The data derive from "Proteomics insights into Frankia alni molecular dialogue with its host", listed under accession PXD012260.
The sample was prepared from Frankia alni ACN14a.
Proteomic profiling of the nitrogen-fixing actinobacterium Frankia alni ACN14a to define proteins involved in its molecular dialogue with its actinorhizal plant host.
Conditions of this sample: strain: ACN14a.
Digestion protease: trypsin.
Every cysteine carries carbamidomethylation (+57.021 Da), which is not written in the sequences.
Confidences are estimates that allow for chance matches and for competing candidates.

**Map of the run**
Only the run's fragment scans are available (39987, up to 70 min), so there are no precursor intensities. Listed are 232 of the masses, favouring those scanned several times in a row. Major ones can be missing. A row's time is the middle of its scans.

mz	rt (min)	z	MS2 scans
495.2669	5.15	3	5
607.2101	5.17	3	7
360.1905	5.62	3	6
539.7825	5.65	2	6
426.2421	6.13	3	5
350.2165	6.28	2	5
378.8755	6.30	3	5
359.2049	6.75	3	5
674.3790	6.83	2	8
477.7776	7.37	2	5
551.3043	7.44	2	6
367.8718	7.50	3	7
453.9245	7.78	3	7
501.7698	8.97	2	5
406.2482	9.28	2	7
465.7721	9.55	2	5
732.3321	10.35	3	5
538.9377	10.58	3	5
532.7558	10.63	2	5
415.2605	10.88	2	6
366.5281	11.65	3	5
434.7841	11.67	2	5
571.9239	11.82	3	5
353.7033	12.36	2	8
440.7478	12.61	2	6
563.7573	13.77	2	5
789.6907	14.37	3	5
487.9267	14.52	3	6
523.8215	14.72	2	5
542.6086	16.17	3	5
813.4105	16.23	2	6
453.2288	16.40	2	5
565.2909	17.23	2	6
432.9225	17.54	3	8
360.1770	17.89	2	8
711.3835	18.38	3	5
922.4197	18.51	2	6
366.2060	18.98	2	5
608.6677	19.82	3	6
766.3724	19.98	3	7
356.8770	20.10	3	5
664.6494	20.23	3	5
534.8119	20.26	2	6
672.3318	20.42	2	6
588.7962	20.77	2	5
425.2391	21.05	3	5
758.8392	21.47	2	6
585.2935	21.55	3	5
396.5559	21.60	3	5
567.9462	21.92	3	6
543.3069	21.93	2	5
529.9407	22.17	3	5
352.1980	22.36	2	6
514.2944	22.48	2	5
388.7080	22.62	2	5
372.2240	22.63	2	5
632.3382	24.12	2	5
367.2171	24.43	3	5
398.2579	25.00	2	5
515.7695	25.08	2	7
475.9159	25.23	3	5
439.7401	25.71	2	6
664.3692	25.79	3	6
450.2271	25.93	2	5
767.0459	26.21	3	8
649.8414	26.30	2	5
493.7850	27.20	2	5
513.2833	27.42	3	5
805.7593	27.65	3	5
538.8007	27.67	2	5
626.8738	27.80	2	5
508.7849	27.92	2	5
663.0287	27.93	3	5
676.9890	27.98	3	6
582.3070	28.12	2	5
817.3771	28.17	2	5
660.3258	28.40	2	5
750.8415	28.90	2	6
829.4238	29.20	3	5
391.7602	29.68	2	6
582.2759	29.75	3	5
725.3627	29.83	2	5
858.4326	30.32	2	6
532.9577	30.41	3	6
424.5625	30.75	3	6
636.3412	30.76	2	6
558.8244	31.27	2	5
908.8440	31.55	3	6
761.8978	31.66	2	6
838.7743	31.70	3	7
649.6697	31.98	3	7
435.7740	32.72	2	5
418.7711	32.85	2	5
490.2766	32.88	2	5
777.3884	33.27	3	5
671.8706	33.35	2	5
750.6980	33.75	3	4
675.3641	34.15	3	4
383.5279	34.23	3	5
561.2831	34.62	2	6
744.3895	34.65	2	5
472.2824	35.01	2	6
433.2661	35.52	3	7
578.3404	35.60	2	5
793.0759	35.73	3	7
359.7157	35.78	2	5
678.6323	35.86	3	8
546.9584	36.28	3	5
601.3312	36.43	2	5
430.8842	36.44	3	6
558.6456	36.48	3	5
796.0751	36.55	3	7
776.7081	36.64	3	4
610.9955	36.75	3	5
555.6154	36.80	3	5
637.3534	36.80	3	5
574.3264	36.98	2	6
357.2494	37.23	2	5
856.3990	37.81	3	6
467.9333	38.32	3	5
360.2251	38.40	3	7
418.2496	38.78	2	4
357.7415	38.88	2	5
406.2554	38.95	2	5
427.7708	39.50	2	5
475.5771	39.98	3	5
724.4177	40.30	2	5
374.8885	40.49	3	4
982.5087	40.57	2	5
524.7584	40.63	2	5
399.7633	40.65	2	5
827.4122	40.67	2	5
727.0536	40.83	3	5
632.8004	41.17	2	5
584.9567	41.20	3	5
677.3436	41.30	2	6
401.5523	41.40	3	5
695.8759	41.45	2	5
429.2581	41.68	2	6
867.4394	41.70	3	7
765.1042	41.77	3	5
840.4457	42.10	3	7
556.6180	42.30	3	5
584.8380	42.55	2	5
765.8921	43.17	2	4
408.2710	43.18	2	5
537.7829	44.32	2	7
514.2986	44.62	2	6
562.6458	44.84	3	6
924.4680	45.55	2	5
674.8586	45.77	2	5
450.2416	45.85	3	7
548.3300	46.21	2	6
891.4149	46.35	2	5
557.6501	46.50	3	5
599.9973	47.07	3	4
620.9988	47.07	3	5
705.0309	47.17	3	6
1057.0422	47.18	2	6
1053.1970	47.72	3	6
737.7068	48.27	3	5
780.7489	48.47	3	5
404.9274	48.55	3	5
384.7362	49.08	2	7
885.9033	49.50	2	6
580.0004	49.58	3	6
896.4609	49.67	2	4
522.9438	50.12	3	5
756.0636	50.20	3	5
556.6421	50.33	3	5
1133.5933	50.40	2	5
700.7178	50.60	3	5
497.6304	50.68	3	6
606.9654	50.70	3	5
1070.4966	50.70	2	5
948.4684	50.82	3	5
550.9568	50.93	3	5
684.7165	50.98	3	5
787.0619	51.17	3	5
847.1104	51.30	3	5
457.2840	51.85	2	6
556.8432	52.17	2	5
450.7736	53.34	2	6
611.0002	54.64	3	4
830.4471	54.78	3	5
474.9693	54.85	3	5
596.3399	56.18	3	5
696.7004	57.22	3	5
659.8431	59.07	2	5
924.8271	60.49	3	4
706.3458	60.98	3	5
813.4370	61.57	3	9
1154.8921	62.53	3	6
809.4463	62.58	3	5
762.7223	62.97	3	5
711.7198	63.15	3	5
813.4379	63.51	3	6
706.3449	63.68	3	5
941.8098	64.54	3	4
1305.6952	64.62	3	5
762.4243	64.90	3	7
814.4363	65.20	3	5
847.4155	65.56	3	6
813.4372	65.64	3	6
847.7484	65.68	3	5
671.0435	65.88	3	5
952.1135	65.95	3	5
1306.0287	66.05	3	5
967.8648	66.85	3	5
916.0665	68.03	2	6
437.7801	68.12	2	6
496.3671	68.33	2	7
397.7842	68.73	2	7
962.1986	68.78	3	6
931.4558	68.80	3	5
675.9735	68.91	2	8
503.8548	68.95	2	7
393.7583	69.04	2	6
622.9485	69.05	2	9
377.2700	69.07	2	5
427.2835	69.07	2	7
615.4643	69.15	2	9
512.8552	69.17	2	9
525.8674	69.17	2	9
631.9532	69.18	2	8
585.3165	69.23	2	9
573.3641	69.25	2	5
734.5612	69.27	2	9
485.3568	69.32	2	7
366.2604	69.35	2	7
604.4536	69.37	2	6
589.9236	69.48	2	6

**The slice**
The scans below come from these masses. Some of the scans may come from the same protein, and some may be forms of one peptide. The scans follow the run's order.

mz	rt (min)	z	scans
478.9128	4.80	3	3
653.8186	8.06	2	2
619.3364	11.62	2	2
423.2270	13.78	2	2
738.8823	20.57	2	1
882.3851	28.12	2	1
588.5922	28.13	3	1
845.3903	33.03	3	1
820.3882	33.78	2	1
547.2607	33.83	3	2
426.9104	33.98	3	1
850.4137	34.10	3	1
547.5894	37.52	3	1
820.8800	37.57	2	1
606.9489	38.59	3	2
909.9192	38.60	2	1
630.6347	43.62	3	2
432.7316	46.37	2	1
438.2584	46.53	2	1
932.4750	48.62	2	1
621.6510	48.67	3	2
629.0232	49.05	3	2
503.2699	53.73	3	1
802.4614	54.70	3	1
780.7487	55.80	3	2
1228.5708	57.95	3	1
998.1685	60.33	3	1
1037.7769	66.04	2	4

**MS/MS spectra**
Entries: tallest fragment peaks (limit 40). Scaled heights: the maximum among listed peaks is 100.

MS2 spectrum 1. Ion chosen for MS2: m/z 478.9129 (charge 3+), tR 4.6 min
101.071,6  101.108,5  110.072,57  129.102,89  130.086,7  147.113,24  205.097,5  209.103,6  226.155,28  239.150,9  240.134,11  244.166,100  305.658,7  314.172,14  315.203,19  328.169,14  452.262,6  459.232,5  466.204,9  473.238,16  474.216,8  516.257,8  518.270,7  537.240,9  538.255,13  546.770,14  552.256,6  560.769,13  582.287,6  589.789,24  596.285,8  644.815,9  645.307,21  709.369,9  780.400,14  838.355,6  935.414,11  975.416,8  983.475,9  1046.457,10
Shortlist:
1. KQFGGHAEQHAPK (very high)
Source protein: 6-phosphogluconate dehydrogenase (gnd, Q0RQF3)
Peak labels:
y_1 147.11
y_2 244.17
y_3 315.20
y_4 452.26
y_6 709.37
y_7 780.40
y_8++ 459.23
y_10++ 516.26
y_11++ 589.79
b_5 518.27
b_6++ 328.17
b_9 983.48
b_10++ 560.77
b_11++ 596.29
b_12++ 644.82
y_1-H2O 129.10
y_1-NH3 130.09
y_2-H2O 226.16
y_12-NH3++ 645.31
b_2-H2O 239.15
b_2-NH3 240.13
b_10-NH3++ 552.26
a_1 101.11
precursor-NH3+++ 473.24
int. FG 205.10
int. HA 209.10
int. HAEQ 466.20
immonium Q 101.07
immonium H 110.07

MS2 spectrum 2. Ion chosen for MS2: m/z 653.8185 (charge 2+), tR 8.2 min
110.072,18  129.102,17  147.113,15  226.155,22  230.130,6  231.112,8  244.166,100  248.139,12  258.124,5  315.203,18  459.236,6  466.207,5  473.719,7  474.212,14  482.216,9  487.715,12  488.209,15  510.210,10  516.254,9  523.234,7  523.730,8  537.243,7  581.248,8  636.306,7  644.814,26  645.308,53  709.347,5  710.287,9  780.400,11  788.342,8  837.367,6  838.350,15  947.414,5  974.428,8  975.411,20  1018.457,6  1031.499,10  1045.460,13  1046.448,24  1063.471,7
Relative to scan 1, the neutral mass is about 128.09 Da lighter. Recurring here: that scan's y_1, y_2, y_3, y_7, y_8++ and y_10++.
Shortlist:
1. QFGGHAEQHAPK (very high)
Source protein: 6-phosphogluconate dehydrogenase (gnd, Q0RQF3)
Peak labels:
y_1 147.11
y_2 244.17
y_3 315.20
y_7 780.40
y_8++ 459.24
y_10 1031.50
y_10++ 516.25
b_10 1063.47
y_1-H2O 129.10
y_2-H2O 226.16
b_2-H2O 258.12
b_5-NH3 510.21
b_6-NH3 581.25
b_7-NH3 710.29
b_8-H2O 837.37
b_8-NH3 838.35
b_9-H2O 974.43
b_9-NH3 975.41
b_9-H2O++ 487.72
b_9-NH3++ 488.21
b_10-H2O 1045.46
b_10-NH3 1046.45
b_10-H2O++ 523.23
b_10-NH3++ 523.73
a_2 248.14
precursor-H2O++ 644.81
precursor-NH3++ 645.31
int. HAEQ 466.21
immonium H 110.07

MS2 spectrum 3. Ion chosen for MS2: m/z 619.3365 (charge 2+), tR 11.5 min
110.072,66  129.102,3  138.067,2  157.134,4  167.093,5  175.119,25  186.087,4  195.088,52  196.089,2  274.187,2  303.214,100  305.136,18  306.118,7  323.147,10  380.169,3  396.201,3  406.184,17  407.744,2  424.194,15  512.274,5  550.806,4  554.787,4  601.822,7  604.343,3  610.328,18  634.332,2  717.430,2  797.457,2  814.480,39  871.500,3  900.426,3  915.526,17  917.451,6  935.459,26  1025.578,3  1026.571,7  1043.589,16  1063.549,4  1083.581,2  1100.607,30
Shortlist:
1. HGQTPLSVDKR (very high)
Source protein: Bifunctional protein (Ribonuclease H/phosphoglycerate mutase) (FRAAL2221, Q0RNL6)
Peak labels:
y_1 175.12
y_2 303.21
y_5 604.34
y_6 717.43
y_7 814.48
y_7++ 407.74
y_8 915.53
y_9 1043.59
y_10 1100.61
y_10++ 550.81
b_2 195.09
b_3 323.15
b_4 424.19
b_6 634.33
b_9 935.46
b_10 1063.55
y_7-NH3 797.46
y_9-H2O 1025.58
y_10-NH3 1083.58
b_3-H2O 305.14
b_3-NH3 306.12
b_4-H2O 406.18
b_9-H2O 917.45
a_2 167.09
a_4 396.20
precursor-H2O++ 610.33
int. GQ 186.09
int. PLSVD 512.27
immonium H 110.07

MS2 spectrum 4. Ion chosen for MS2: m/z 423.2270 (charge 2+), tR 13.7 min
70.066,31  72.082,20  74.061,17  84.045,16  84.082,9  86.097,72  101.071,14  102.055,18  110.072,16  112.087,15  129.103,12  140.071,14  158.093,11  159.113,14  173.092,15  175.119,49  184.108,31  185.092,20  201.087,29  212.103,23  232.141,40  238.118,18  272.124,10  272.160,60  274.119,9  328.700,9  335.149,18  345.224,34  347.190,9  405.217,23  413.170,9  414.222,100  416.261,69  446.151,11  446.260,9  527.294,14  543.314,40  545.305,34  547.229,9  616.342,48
Shortlist:
1. QTAEALGR (very high)
Source protein: Bifunctional protein (Ribonuclease H/phosphoglycerate mutase) (FRAAL2221, Q0RNL6)
Peak labels:
y_1 175.12
y_2 232.14
y_3 345.22
y_4 416.26
y_5 545.31
y_6 616.34
y_1-NH3 158.09
y_5-H2O 527.29
b_2-H2O 212.10
b_4-NH3 413.17
a_1 101.07
precursor-H2O++ 414.22
int. TA 173.09
int. AE 201.09
int. AEA 272.12
immonium T 74.06
immonium E-H2O 84.05
immonium L/I 86.10
immonium E 102.06
immonium R-NH3 112.09

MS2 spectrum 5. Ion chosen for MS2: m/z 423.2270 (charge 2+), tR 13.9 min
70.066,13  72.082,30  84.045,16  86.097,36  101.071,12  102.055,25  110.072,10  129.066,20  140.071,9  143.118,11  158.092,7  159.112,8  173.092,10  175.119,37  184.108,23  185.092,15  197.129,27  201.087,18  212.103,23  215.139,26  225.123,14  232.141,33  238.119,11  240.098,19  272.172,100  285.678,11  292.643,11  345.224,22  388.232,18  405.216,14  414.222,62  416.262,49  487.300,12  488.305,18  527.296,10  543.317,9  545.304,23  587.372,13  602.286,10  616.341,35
The same precursor as scan 4 and at about the same time. Shared peaks include scan 4's y_1, y_2, y_3, y_4, y_5 and y_6.
Shortlist:
1. QTAEALGR (very high)
Source protein: Bifunctional protein (Ribonuclease H/phosphoglycerate mutase) (FRAAL2221, Q0RNL6)
Peak labels:
y_1 175.12
y_2 232.14
y_3 345.22
y_4 416.26
y_5 545.30
y_6 616.34
y_1-NH3 158.09
y_5-H2O 527.30
b_2-H2O 212.10
a_1 101.07
precursor-H2O++ 414.22
int. TA 173.09
int. AE 201.09
immonium E-H2O 84.05
immonium L/I 86.10
immonium E 102.06

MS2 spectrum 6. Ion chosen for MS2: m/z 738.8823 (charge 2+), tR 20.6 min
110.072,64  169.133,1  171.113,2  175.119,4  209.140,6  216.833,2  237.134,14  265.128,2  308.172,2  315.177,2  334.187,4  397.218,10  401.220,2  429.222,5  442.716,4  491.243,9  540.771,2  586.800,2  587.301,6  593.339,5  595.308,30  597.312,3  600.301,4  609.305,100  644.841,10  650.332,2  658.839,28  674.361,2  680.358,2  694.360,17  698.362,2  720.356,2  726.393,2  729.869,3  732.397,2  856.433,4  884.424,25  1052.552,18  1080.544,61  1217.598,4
Shortlist: not identified

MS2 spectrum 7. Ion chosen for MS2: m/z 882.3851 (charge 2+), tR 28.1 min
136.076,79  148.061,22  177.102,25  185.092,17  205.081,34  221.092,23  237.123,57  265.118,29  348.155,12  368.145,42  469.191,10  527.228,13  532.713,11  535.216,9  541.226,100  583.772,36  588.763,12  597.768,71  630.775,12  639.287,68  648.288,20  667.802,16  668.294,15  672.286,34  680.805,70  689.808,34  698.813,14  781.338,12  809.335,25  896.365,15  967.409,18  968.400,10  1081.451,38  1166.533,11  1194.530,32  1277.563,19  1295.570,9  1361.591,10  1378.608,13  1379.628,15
Shortlist:
1. GFNDTHHSANLTTYGE (very high)
Source protein: Bifunctional protein (Ribonuclease H/phosphoglycerate mutase) (FRAAL2221, Q0RNL6)
Peak labels:
y_1 148.06
y_2 205.08
y_3 368.15
y_4 469.19
b_5 535.22
b_6 672.29
b_7 809.34
b_8 896.37
b_9 967.41
b_10 1081.45
b_10++ 541.23
b_11 1194.53
b_11++ 597.77
b_12 1295.57
b_12++ 648.29
b_13++ 698.81
b_10-NH3++ 532.71
b_11-H2O++ 588.76
b_12-H2O 1277.56
b_12-H2O++ 639.29
b_13-H2O 1378.61
b_13-H2O++ 689.81
a_2 177.10
a_7 781.34
a_11 1166.53
int. YG 221.09
int. TY-CO 237.12
int. TY 265.12
immonium Y 136.08

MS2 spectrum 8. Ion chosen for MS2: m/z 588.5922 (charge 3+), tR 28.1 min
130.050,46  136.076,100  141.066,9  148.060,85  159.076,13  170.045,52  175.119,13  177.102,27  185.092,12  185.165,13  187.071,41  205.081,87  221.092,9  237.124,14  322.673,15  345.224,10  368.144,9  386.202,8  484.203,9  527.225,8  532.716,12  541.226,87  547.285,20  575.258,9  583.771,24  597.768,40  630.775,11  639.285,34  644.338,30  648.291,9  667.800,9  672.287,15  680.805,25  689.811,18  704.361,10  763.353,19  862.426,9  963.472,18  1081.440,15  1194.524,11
Same neutral mass as scan 7, in a different charge state and at about the same time. The peaks in common include that scan's b_10, b_10++, b_11, b_11++, b_12++, y_1, y_2 and y_3.
Shortlist:
1. GFNDTHHSANLTTYGE (high)
Source protein: Bifunctional protein (Ribonuclease H/phosphoglycerate mutase) (FRAAL2221, Q0RNL6)
Peak labels:
y_1 148.06
y_2 205.08
y_3 368.14
b_9++ 484.20
b_10 1081.44
b_10++ 541.23
b_11 1194.52
b_11++ 597.77
b_12++ 648.29
y_1-H2O 130.05
y_2-H2O 187.07
b_10-NH3++ 532.72
b_12-H2O++ 639.29
b_13-H2O++ 689.81
a_2 177.10
int. SA-H2O 141.07
int. SA 159.08
int. YG 221.09
int. SANL 386.20
immonium Y 136.08

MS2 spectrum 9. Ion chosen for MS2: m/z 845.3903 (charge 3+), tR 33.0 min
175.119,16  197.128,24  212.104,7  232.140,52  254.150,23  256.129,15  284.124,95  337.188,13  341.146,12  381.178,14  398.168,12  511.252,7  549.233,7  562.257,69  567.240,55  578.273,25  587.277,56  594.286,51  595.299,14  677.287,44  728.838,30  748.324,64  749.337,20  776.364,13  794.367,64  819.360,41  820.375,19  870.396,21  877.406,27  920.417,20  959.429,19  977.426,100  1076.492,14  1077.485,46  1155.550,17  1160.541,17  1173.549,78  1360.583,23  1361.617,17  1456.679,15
Shortlist: unidentified

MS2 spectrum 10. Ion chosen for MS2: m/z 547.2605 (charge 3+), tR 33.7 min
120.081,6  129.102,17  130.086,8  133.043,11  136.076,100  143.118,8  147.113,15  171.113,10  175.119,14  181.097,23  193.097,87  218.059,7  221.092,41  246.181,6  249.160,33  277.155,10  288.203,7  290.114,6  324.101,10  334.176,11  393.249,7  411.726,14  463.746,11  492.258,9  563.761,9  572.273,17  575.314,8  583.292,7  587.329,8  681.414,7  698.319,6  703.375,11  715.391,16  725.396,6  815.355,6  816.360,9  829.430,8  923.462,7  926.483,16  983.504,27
Shortlist:
1. GYLYCGPNGAGHFVK (very high)
Source protein: 6-phosphogluconate dehydrogenase (gnd, Q0RQF3)
Peak labels:
y_1 147.11
y_2 246.18
y_3 393.25
y_5 587.33
y_7 715.39
y_8 829.43
y_9 926.48
y_9++ 463.75
y_10 983.50
y_10++ 492.26
y_11++ 572.27
b_2 221.09
b_3 334.18
y_1-H2O 129.10
y_1-NH3 130.09
y_11-NH3++ 563.76
a_2 193.10
int. CG 218.06
int. YL-CO 249.16
int. YL 277.16
int. YC 324.10
immonium F 120.08
immonium C(cam) 133.04
immonium Y 136.08

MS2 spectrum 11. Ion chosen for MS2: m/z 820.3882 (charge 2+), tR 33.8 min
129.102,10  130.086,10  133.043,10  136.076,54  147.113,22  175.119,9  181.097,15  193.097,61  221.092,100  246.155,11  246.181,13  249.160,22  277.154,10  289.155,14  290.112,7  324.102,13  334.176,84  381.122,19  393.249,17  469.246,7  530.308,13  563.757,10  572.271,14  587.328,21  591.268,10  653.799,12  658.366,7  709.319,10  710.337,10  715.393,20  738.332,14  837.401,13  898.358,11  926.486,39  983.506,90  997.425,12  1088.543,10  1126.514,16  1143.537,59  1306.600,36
The same neutral mass as scan 10, at another charge and at about the same time. Shared peaks include scan 10's y_1, y_2, y_3, y_5, y_7, y_9, y_10 and y_11++.
Shortlist:
1. GYLYCGPNGAGHFVK (very high)
Source protein: 6-phosphogluconate dehydrogenase (gnd, Q0RQF3)
Peak labels:
y_1 147.11
y_2 246.18
y_3 393.25
y_4 530.31
y_5 587.33
y_6 658.37
y_7 715.39
y_9 926.49
y_10 983.51
y_11 1143.54
y_11++ 572.27
y_12 1306.60
y_12++ 653.80
b_2 221.09
b_3 334.18
y_1-H2O 129.10
y_1-NH3 130.09
y_11-NH3 1126.51
y_11-NH3++ 563.76
b_14-H2O++ 738.33
a_2 193.10
int. YL-CO 249.16
int. YL 277.15
int. YC 324.10
int. YCG 381.12
immonium C(cam) 133.04
immonium Y 136.08

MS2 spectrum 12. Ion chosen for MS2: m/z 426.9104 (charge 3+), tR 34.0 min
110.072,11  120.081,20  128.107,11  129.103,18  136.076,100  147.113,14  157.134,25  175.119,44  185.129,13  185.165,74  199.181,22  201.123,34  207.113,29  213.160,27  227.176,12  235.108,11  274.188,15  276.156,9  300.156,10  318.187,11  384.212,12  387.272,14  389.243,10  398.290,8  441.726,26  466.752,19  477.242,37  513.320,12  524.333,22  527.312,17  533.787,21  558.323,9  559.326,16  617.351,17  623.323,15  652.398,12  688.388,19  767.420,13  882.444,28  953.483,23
Shortlist:
1. VLLADDQHLVR (very high)
Source protein: Two-component system response regulator (FRAAL4813, Q0RGD4)
Peak labels:
y_1 175.12
y_2 274.19
y_3 387.27
y_4 524.33
y_6 767.42
y_6++ 384.21
y_7 882.44
y_7++ 441.73
y_8 953.48
y_8++ 477.24
y_9++ 533.79
b_2 213.16
y_5-NH3++ 318.19
a_2 185.17
int. LA-CO 157.13
int. LA 185.13
int. LL-CO 199.18
int. LL 227.18
int. LAD 300.16
immonium H 110.07

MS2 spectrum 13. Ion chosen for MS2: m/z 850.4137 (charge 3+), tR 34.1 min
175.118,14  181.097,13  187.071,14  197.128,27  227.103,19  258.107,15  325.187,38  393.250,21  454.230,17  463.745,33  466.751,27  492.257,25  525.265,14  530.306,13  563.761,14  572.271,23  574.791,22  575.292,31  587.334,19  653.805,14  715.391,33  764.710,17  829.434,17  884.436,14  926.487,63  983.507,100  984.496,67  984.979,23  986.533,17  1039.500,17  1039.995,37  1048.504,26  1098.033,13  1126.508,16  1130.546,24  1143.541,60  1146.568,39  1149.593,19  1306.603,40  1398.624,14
Compared with scan 11, the neutral mass is about 909.46 Da heavier. Recurring here: that scan's y_5, y_7, y_9, y_10, y_11, y_11++, y_12 and y_12++. Moved by the same mass: scan 11's b_2 to 1130.55 (b_11 here).
Shortlist:
1. AGEPVQAEKGYLYCGPNGAGHFVK (very high)
Source protein: 6-phosphogluconate dehydrogenase (gnd, Q0RQF3)
Peak labels:
y_3 393.25
y_3++ 197.13
y_4 530.31
y_5 587.33
y_7 715.39
y_8 829.43
y_9 926.49
y_9++ 463.75
y_10 983.51
y_10++ 492.26
y_11 1143.54
y_11++ 572.27
y_12 1306.60
y_12++ 653.81
y_16++ 884.44
y_19++ 1048.50
y_20++ 1098.03
y_21++ 1146.57
y_21+++ 764.71
b_3 258.11
b_5 454.23
b_11 1130.55
y_11-NH3 1126.51
y_11-NH3++ 563.76
y_19-H2O++ 1039.50
y_19-NH3++ 1040.00
int. GE 187.07
int. EP 227.10
int. PVQ 325.19
int. PVQAE 525.27

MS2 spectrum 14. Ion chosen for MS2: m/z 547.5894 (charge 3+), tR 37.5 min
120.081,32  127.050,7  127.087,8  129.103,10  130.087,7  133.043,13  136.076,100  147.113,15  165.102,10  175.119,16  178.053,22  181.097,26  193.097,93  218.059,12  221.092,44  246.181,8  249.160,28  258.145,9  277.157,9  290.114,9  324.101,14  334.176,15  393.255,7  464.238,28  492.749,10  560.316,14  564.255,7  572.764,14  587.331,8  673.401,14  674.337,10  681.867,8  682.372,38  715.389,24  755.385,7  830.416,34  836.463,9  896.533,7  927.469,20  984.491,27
Against scan 11, the neutral mass is about 0.98 Da heavier. Recurring here: that scan's b_2, b_3, y_1, y_2, y_5 and y_7. Moved by the same mass, divided by the ion's charge: scan 11's y_9 to 927.47, y_10 to 984.49, y_11++ to 572.76.
Shortlist:
1. GYLYCGPN(+0.98)GAGHFVK (very high)
Source protein: 6-phosphogluconate dehydrogenase (gnd, Q0RQF3)
Peak labels:
y_1 147.11
y_2 246.18
y_5 587.33
y_7 715.39
y_8 830.42
y_9 927.47
y_9++ 464.24
y_10 984.49
y_10++ 492.75
y_11++ 572.76
b_2 221.09
b_3 334.18
y_1-H2O 129.10
y_1-NH3 130.09
y_11-NH3++ 564.26
a_2 193.10
int. CG 218.06
int. YL-CO 249.16
int. YL 277.16
int. YC 324.10
immonium F 120.08
immonium C(cam) 133.04
immonium Y 136.08

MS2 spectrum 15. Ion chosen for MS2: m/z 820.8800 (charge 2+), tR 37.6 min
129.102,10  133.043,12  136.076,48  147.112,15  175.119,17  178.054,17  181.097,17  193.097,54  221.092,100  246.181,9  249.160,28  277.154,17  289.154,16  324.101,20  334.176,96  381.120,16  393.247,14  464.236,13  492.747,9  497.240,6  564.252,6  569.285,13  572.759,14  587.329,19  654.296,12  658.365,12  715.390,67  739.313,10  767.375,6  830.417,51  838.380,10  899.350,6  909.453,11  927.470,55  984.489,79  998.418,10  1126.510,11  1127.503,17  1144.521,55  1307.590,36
Same neutral mass as scan 14, in a different charge state and at about the same time. The peaks in common include that scan's y_5, y_7, y_8, y_9, y_9++, y_10, y_10++ and y_11++.
Shortlist:
1. GYLYCGPN(+0.98)GAGHFVK (very high)
Source protein: 6-phosphogluconate dehydrogenase (gnd, Q0RQF3)
Peak labels:
y_1 147.11
y_2 246.18
y_3 393.25
y_5 587.33
y_6 658.37
y_7 715.39
y_8 830.42
y_9 927.47
y_9++ 464.24
y_10 984.49
y_10++ 492.75
y_11 1144.52
y_11++ 572.76
y_12 1307.59
y_12++ 654.30
b_2 221.09
b_3 334.18
b_4 497.24
y_1-H2O 129.10
y_11-NH3 1127.50
y_11-NH3++ 564.25
b_14-NH3++ 739.31
a_2 193.10
int. YL-CO 249.16
int. YL 277.15
int. YC 324.10
int. YCG 381.12
immonium C(cam) 133.04
immonium Y 136.08

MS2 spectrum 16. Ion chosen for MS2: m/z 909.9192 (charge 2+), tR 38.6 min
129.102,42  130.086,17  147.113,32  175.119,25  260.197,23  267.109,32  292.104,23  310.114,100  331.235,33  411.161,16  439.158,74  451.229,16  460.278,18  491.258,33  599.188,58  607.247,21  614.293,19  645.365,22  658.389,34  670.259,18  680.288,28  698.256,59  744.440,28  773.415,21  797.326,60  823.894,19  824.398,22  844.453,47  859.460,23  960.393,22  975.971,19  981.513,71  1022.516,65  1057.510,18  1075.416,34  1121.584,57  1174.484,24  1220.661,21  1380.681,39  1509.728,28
Shortlist:
1. DGHECVVYDVNAEAIK (very high)
Source protein: 6-phosphogluconate dehydrogenase (gnd, Q0RQF3)
Peak labels:
y_1 147.11
y_2 260.20
y_3 331.24
y_4 460.28
y_8 859.46
y_9 1022.52
y_10 1121.58
y_11 1220.66
y_12 1380.68
y_13 1509.73
y_14++ 823.89
b_3 310.11
b_4 439.16
b_5 599.19
b_6 698.26
b_7 797.33
b_8 960.39
b_9 1075.42
b_10 1174.48
b_12++ 680.29
y_1-H2O 129.10
y_1-NH3 130.09
b_3-H2O 292.10
a_4 411.16
a_6 670.26
int. HE 267.11
y_14++ 13C 824.40
Likely also present: IAEHYYHESIDEMKHADQLIER/3 at m/z 909.77, with y_1 175.12, b_4 451.23, b_5 614.29, y_5 658.39, y_6 773.42, y_7 844.45, y_8 981.51

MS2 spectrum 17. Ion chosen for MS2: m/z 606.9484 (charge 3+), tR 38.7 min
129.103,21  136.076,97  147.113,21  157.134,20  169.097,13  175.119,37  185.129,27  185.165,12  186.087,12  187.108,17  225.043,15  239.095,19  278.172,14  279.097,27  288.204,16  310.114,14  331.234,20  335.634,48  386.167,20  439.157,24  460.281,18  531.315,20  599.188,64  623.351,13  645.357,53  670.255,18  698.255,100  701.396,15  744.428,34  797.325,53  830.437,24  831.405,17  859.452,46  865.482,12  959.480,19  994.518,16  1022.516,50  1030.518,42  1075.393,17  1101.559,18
The same neutral mass as scan 16, at another charge and at about the same time. Recurring here: scan 16's b_5, b_6, b_7, y_1, y_3, y_4, y_8 and y_9.
Shortlist:
1. DGHECVVYDVNAEAIK (very high)
Source protein: 6-phosphogluconate dehydrogenase (gnd, Q0RQF3)
Peak labels:
y_1 147.11
y_3 331.23
y_4 460.28
y_5 531.32
y_6 645.36
y_7 744.43
y_8 859.45
y_9 1022.52
b_3 310.11
b_4 439.16
b_5 599.19
b_6 698.26
b_7 797.33
y_1-H2O 129.10
int. AI-CO 157.13
int. AI 185.13
int. NA 186.09
int. YD 279.10
int. NAEA 386.17
immonium Y 136.08

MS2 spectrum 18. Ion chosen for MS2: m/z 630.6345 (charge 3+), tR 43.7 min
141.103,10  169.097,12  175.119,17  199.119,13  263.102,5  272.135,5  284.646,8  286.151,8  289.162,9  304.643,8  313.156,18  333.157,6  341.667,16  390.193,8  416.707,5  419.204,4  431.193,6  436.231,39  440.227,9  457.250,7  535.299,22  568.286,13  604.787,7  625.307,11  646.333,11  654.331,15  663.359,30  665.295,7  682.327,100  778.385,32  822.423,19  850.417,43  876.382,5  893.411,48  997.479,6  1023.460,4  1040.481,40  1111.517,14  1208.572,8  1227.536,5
Shortlist: no confident match

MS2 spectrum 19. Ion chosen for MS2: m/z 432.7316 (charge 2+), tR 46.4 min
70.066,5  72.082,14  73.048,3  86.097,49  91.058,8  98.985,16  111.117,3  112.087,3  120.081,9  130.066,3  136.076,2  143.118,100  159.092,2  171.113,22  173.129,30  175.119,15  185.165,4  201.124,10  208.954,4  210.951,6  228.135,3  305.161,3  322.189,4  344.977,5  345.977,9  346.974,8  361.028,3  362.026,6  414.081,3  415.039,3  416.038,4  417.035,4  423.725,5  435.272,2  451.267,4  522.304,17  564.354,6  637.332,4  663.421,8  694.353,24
Shortlist:
1. GLGDSLFR (very high)
Source protein: Bacteriophytochrome (Phytochrome-like protein) (FRAAL5334, Q0REY5)
Peak labels:
y_1 175.12
y_2 322.19
y_3 435.27
y_4 522.30
y_5 637.33
y_6 694.35
b_2 171.11
b_3 228.14
y_2-NH3 305.16
a_2 143.12
precursor-H2O++ 423.73
int. SL-CO 173.13
int. SL 201.12
immonium L/I 86.10
immonium R-NH3 112.09
immonium F 120.08

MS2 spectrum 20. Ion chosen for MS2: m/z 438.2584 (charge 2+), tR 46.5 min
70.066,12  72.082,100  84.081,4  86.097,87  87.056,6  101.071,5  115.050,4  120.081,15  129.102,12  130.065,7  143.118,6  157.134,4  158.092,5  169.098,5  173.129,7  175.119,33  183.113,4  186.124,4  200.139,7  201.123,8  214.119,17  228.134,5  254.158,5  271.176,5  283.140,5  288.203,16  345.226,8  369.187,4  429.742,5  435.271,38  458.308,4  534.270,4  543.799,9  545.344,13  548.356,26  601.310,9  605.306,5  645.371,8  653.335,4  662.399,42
Shortlist:
1. GGVNLFLR (very high)
Source protein: Transcriptional regulator (FRAAL1899, Q0RPI2)
Peak labels:
y_1 175.12
y_2 288.20
y_3 435.27
y_4 548.36
y_5 662.40
b_2 115.05
b_3 214.12
y_1-NH3 158.09
y_2-NH3 271.18
y_5-NH3 645.37
a_2 87.06
a_3 186.12
precursor-NH3++ 429.74
int. NL-CO 200.14
int. NL 228.13
immonium V 72.08
immonium L/I 86.10
immonium F 120.08

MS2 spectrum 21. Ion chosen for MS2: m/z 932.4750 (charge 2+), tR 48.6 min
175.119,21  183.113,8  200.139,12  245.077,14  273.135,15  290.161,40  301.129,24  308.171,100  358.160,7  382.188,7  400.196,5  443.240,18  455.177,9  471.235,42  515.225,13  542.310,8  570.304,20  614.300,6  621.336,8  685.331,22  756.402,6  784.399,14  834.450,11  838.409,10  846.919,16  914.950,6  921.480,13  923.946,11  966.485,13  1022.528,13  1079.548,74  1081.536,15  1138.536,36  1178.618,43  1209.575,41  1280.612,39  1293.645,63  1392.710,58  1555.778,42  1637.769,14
Shortlist:
1. GIHYVDVGTSGGVFGLER picked at isotope +1 (very high)
Source protein: 6-phosphogluconate dehydrogenase (gnd, Q0RQF3)
Peak labels:
y_1 175.12
y_5 621.34
y_8 834.45
y_9 921.48
y_10 1022.53
y_11 1079.55
y_12 1178.62
y_13 1293.65
y_14 1392.71
y_15 1555.78
y_16++ 846.92
b_3 308.17
b_4 471.24
b_5 570.30
b_6 685.33
b_7 784.40
y_16-NH3++ 838.41
b_3-H2O 290.16
a_4 443.24
a_5 542.31
a_7 756.40
int. HY-CO 273.14
int. HY 301.13
int. HYV 400.20
int. HYVD 515.23

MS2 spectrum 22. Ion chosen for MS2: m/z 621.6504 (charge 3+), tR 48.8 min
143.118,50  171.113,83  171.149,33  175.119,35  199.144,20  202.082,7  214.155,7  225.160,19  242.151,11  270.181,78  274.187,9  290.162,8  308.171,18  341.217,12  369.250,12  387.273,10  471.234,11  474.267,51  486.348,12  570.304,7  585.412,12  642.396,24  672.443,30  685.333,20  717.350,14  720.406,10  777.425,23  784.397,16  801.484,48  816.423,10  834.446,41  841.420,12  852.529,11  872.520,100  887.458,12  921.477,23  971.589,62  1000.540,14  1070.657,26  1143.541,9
Shortlist:
1. GIHYVDVGTSGGVFGLER (very high)
Source protein: 6-phosphogluconate dehydrogenase (gnd, Q0RQF3)
Peak labels:
y_1 175.12
y_4 474.27
y_6 720.41
y_7 777.43
y_8 834.45
y_9 921.48
b_2 171.11
b_3 308.17
b_4 471.23
b_5 570.30
b_6 685.33
b_7 784.40
b_8 841.42
b_12 1143.54
b_3-H2O 290.16
a_2 143.12
int. SGG 202.08
Likely also present: AVVVAESVVLVR/2 at m/z 620.88, with b_3 270.18, y_2 274.19, b_4 369.25, y_3 387.27, y_5 585.41, y_6 672.44, y_7 801.48, y_8 872.52, y_9 971.59, y_10 1070.66

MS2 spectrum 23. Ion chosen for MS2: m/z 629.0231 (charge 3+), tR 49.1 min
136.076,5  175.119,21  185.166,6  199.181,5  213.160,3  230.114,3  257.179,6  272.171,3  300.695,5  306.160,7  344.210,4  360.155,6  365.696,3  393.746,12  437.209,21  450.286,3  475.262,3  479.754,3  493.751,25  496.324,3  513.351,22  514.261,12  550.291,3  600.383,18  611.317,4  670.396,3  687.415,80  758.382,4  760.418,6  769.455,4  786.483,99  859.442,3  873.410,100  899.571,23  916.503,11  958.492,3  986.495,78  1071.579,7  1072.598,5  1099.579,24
Shortlist:
1. LRDEPFDLIVSSPLKR (very high)
Source protein: Bifunctional protein (Ribonuclease H/phosphoglycerate mutase) (FRAAL2221, Q0RNL6)
Peak labels:
y_1 175.12
y_4 513.35
y_4++ 257.18
y_5 600.38
y_5++ 300.70
y_6 687.42
y_6++ 344.21
y_7 786.48
y_7++ 393.75
y_8 899.57
y_8++ 450.29
b_4 514.26
b_5 611.32
b_5++ 306.16
b_6 758.38
b_7 873.41
b_7++ 437.21
b_8 986.50
b_8++ 493.75
b_9 1099.58
b_9++ 550.29
y_4-NH3 496.32
y_7-NH3 769.46
a_9 1071.58
int. IV-CO 185.17
int. IV 213.16
int. PFD 360.16

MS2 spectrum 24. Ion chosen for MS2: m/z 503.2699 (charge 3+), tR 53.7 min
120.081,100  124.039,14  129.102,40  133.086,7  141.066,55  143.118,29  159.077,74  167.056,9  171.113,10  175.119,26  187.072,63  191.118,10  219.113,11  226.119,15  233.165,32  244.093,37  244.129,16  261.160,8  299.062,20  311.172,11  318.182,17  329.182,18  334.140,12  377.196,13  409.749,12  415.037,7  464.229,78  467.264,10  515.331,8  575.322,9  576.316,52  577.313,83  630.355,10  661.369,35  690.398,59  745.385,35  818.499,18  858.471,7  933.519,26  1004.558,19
Shortlist:
1. GEGLFADKLLSAMR (very high)
Source protein: 6-phosphogluconate dehydrogenase (gnd, Q0RQF3)
Peak labels:
y_1 175.12
y_3 377.20
y_4 464.23
y_5 577.31
y_6 690.40
y_7 818.50
y_7++ 409.75
y_8 933.52
y_8++ 467.26
y_9 1004.56
y_10++ 576.32
y_12++ 661.37
b_2 187.07
b_3 244.09
a_2 159.08
int. GL-CO 143.12
int. GL 171.11
int. FA-CO 191.12
int. FA 219.11
int. LF-CO 233.17
int. DK 244.13
int. LF 261.16
int. GLF 318.18
int. FAD 334.14
immonium F 120.08

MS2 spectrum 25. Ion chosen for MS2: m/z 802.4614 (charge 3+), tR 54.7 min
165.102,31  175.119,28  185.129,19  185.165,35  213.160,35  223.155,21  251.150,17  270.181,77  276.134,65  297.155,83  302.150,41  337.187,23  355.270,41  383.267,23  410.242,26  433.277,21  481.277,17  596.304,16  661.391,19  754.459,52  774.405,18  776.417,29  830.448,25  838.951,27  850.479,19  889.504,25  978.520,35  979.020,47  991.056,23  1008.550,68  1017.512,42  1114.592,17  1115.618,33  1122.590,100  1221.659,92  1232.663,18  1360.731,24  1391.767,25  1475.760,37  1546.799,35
Shortlist:
1. AILPAGHPVLFATPTYPGALAVAR picked at isotope +2 (low)
Source protein: Transcriptional regulator (FRAAL1899, Q0RPI2), if the peptide is right
Peak labels:
y_1 175.12
y_8 754.46
y_11 1115.62
b_2 185.13

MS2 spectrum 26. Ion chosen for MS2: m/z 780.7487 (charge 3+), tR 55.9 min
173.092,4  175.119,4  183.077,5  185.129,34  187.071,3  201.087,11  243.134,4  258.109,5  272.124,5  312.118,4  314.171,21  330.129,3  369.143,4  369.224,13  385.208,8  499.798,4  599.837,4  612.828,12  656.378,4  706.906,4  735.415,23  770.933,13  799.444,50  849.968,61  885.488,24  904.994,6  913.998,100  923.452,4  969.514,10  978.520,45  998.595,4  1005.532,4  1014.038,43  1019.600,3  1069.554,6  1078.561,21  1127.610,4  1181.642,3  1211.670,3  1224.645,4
Shortlist:
1. ALEAEGATGAGTLAEFAAALRPPR (very high)
Source protein: 6-phosphogluconate dehydrogenase (gnd, Q0RQF3)
Peak labels:
y_1 175.12
y_3 369.22
y_9 998.60
y_9++ 499.80
y_11++ 599.84
y_12++ 656.38
y_13++ 706.91
y_14++ 735.42
y_15++ 770.93
y_16++ 799.44
y_17++ 849.97
y_18++ 885.49
y_19++ 914.00
y_20++ 978.52
y_21++ 1014.04
y_22++ 1078.56
b_2 185.13
b_3 314.17
b_4 385.21
y_11-NH3 1181.64
y_19-H2O++ 904.99
y_20-H2O++ 969.51
y_21-NH3++ 1005.53
y_22-H2O++ 1069.55
int. AT 173.09
int. EA-H2O 183.08
int. EG 187.07
int. EA 201.09
int. LE 243.13
int. AEG 258.11
int. EAE-H2O 312.12
int. EAE 330.13

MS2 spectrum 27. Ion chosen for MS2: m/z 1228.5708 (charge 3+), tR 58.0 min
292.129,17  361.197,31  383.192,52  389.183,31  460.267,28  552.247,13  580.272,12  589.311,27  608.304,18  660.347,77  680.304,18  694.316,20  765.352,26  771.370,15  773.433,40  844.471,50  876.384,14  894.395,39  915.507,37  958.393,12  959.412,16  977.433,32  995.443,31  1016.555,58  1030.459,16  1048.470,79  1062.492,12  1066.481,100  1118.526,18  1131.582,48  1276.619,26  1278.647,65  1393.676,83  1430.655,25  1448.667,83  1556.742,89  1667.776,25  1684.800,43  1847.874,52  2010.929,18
Shortlist:
1. EALEHNAETAPLGDPQYYQYDFDTAAIAEVWR (very high)
Source protein: 6-phosphogluconate dehydrogenase (gnd, Q0RQF3)
Peak labels:
y_2 361.20
y_3 460.27
y_4 589.31
y_5 660.35
y_6 773.43
y_7 844.47
y_8 915.51
y_9 1016.56
y_10 1131.58
y_11 1278.65
y_12 1393.68
y_13 1556.74
y_14 1684.80
y_15 1847.87
y_16 2010.93
y_18++ 1118.53
b_5 580.27
b_6 694.32
b_7 765.35
b_8 894.40
b_9 995.44
b_10 1066.48
b_12 1276.62
b_14 1448.67
y_14-NH3 1667.78
b_8-H2O 876.38
b_9-H2O 977.43
b_10-H2O 1048.47
b_14-H2O 1430.66
int. QY 292.13
int. PLGD 383.19
int. PQY 389.18
int. PQYY 552.25
int. PLGDPQ 608.30
int. PQYYQ 680.30

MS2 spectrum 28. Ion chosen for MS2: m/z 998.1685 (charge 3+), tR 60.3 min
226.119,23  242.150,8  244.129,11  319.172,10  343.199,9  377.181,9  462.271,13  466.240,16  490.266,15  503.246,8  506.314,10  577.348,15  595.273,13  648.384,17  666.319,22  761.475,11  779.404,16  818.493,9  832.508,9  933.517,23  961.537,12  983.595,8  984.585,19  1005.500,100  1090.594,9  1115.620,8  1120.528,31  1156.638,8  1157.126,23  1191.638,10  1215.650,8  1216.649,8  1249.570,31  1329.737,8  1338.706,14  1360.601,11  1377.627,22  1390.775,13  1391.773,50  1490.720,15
Shortlist:
1. GSVVSSWLLDLTATALQEDPELAEFSGR picked at isotope +1 (high)
Source protein: 6-phosphogluconate dehydrogenase (gnd, Q0RQF3)
Peak labels:
y_3 319.17
y_4 466.24
y_6 666.32
y_7 779.40
y_9 1005.50
y_10 1120.53
y_11 1249.57
y_12 1377.63
y_13 1490.72
b_3 244.13
b_4 343.20
y_12-NH3 1360.60
b_3-H2O 226.12
int. LQ 242.15

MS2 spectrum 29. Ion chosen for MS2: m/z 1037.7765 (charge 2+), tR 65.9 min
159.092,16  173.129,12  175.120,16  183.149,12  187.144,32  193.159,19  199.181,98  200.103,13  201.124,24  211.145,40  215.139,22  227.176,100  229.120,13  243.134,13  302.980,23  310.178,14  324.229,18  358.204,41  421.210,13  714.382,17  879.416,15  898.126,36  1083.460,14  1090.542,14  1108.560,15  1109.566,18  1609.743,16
Shortlist: unassigned

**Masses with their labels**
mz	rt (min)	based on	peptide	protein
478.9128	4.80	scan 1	KQFGGHAEQHAPK	gnd
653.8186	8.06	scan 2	QFGGHAEQHAPK	gnd
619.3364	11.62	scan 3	HGQTPLSVDKR	Bifunctional protein (Ribonuclease H/phosphoglycerate mutase) (Q0RNL6)
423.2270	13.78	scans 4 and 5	QTAEALGR	Bifunctional protein (Ribonuclease H/phosphoglycerate mutase) (Q0RNL6)
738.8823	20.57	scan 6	unassigned	-
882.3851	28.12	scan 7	GFNDTHHSANLTTYGE	Bifunctional protein (Ribonuclease H/phosphoglycerate mutase) (Q0RNL6)
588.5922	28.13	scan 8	GFNDTHHSANLTTYGE	Bifunctional protein (Ribonuclease H/phosphoglycerate mutase) (Q0RNL6)
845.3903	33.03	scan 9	unassigned	-
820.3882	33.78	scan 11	GYLYCGPNGAGHFVK	gnd
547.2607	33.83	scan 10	GYLYCGPNGAGHFVK	gnd
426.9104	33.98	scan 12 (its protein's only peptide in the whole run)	VLLADDQHLVR	Two-component system response regulator (Q0RGD4) (rests on one peptide)
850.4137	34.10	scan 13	AGEPVQAEKGYLYCGPNGAGHFVK	gnd
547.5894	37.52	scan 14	GYLYCGPN(+0.98)GAGHFVK	gnd
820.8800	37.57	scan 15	GYLYCGPN(+0.98)GAGHFVK	gnd
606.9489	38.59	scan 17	DGHECVVYDVNAEAIK	gnd
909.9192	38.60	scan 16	DGHECVVYDVNAEAIK	gnd
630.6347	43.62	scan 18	unassigned	-
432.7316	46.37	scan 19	GLGDSLFR	Bacteriophytochrome (Phytochrome-like protein) (Q0REY5)
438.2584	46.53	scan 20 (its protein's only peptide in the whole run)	GGVNLFLR	Transcriptional regulator (Q0RPI2) (rests on one peptide)
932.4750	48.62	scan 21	GIHYVDVGTSGGVFGLER picked at isotope +1	gnd
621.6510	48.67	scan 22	GIHYVDVGTSGGVFGLER	gnd
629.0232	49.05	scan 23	LRDEPFDLIVSSPLKR	Bifunctional protein (Ribonuclease H/phosphoglycerate mutase) (Q0RNL6)
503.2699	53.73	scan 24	GEGLFADKLLSAMR	gnd
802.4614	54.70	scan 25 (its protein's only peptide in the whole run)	AILPAGHPVLFATPTYPGALAVAR picked at isotope +2 (uncertain)	Transcriptional regulator (Q0RPI2), if the peptide is right (rests on one peptide)
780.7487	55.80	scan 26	ALEAEGATGAGTLAEFAAALRPPR	gnd
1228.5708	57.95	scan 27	EALEHNAETAPLGDPQYYQYDFDTAAIAEVWR	gnd
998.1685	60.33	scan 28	GSVVSSWLLDLTATALQEDPELAEFSGR picked at isotope +1	gnd
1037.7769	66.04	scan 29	unassigned	-

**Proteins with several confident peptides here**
- Scans 1, 2, 10, 11, 13, 14, 15, 16, 17, 21, 22, 24, 26, 27 and 28: 10 peptides of 6-phosphogluconate dehydrogenase (gnd, Q0RQF3). These scans cover residues 22-61, 111-128, 165-188, 217-248, 250-277 and 313-339 of its 341 residues.
- Scans 3, 4, 5, 7, 8 and 23: 4 peptides of Bifunctional protein (Ribonuclease H/phosphoglycerate mutase) (FRAAL2221, Q0RNL6). These scans cover residues 199-209, 233-248, 251-258 and 379-394 of its 394 residues.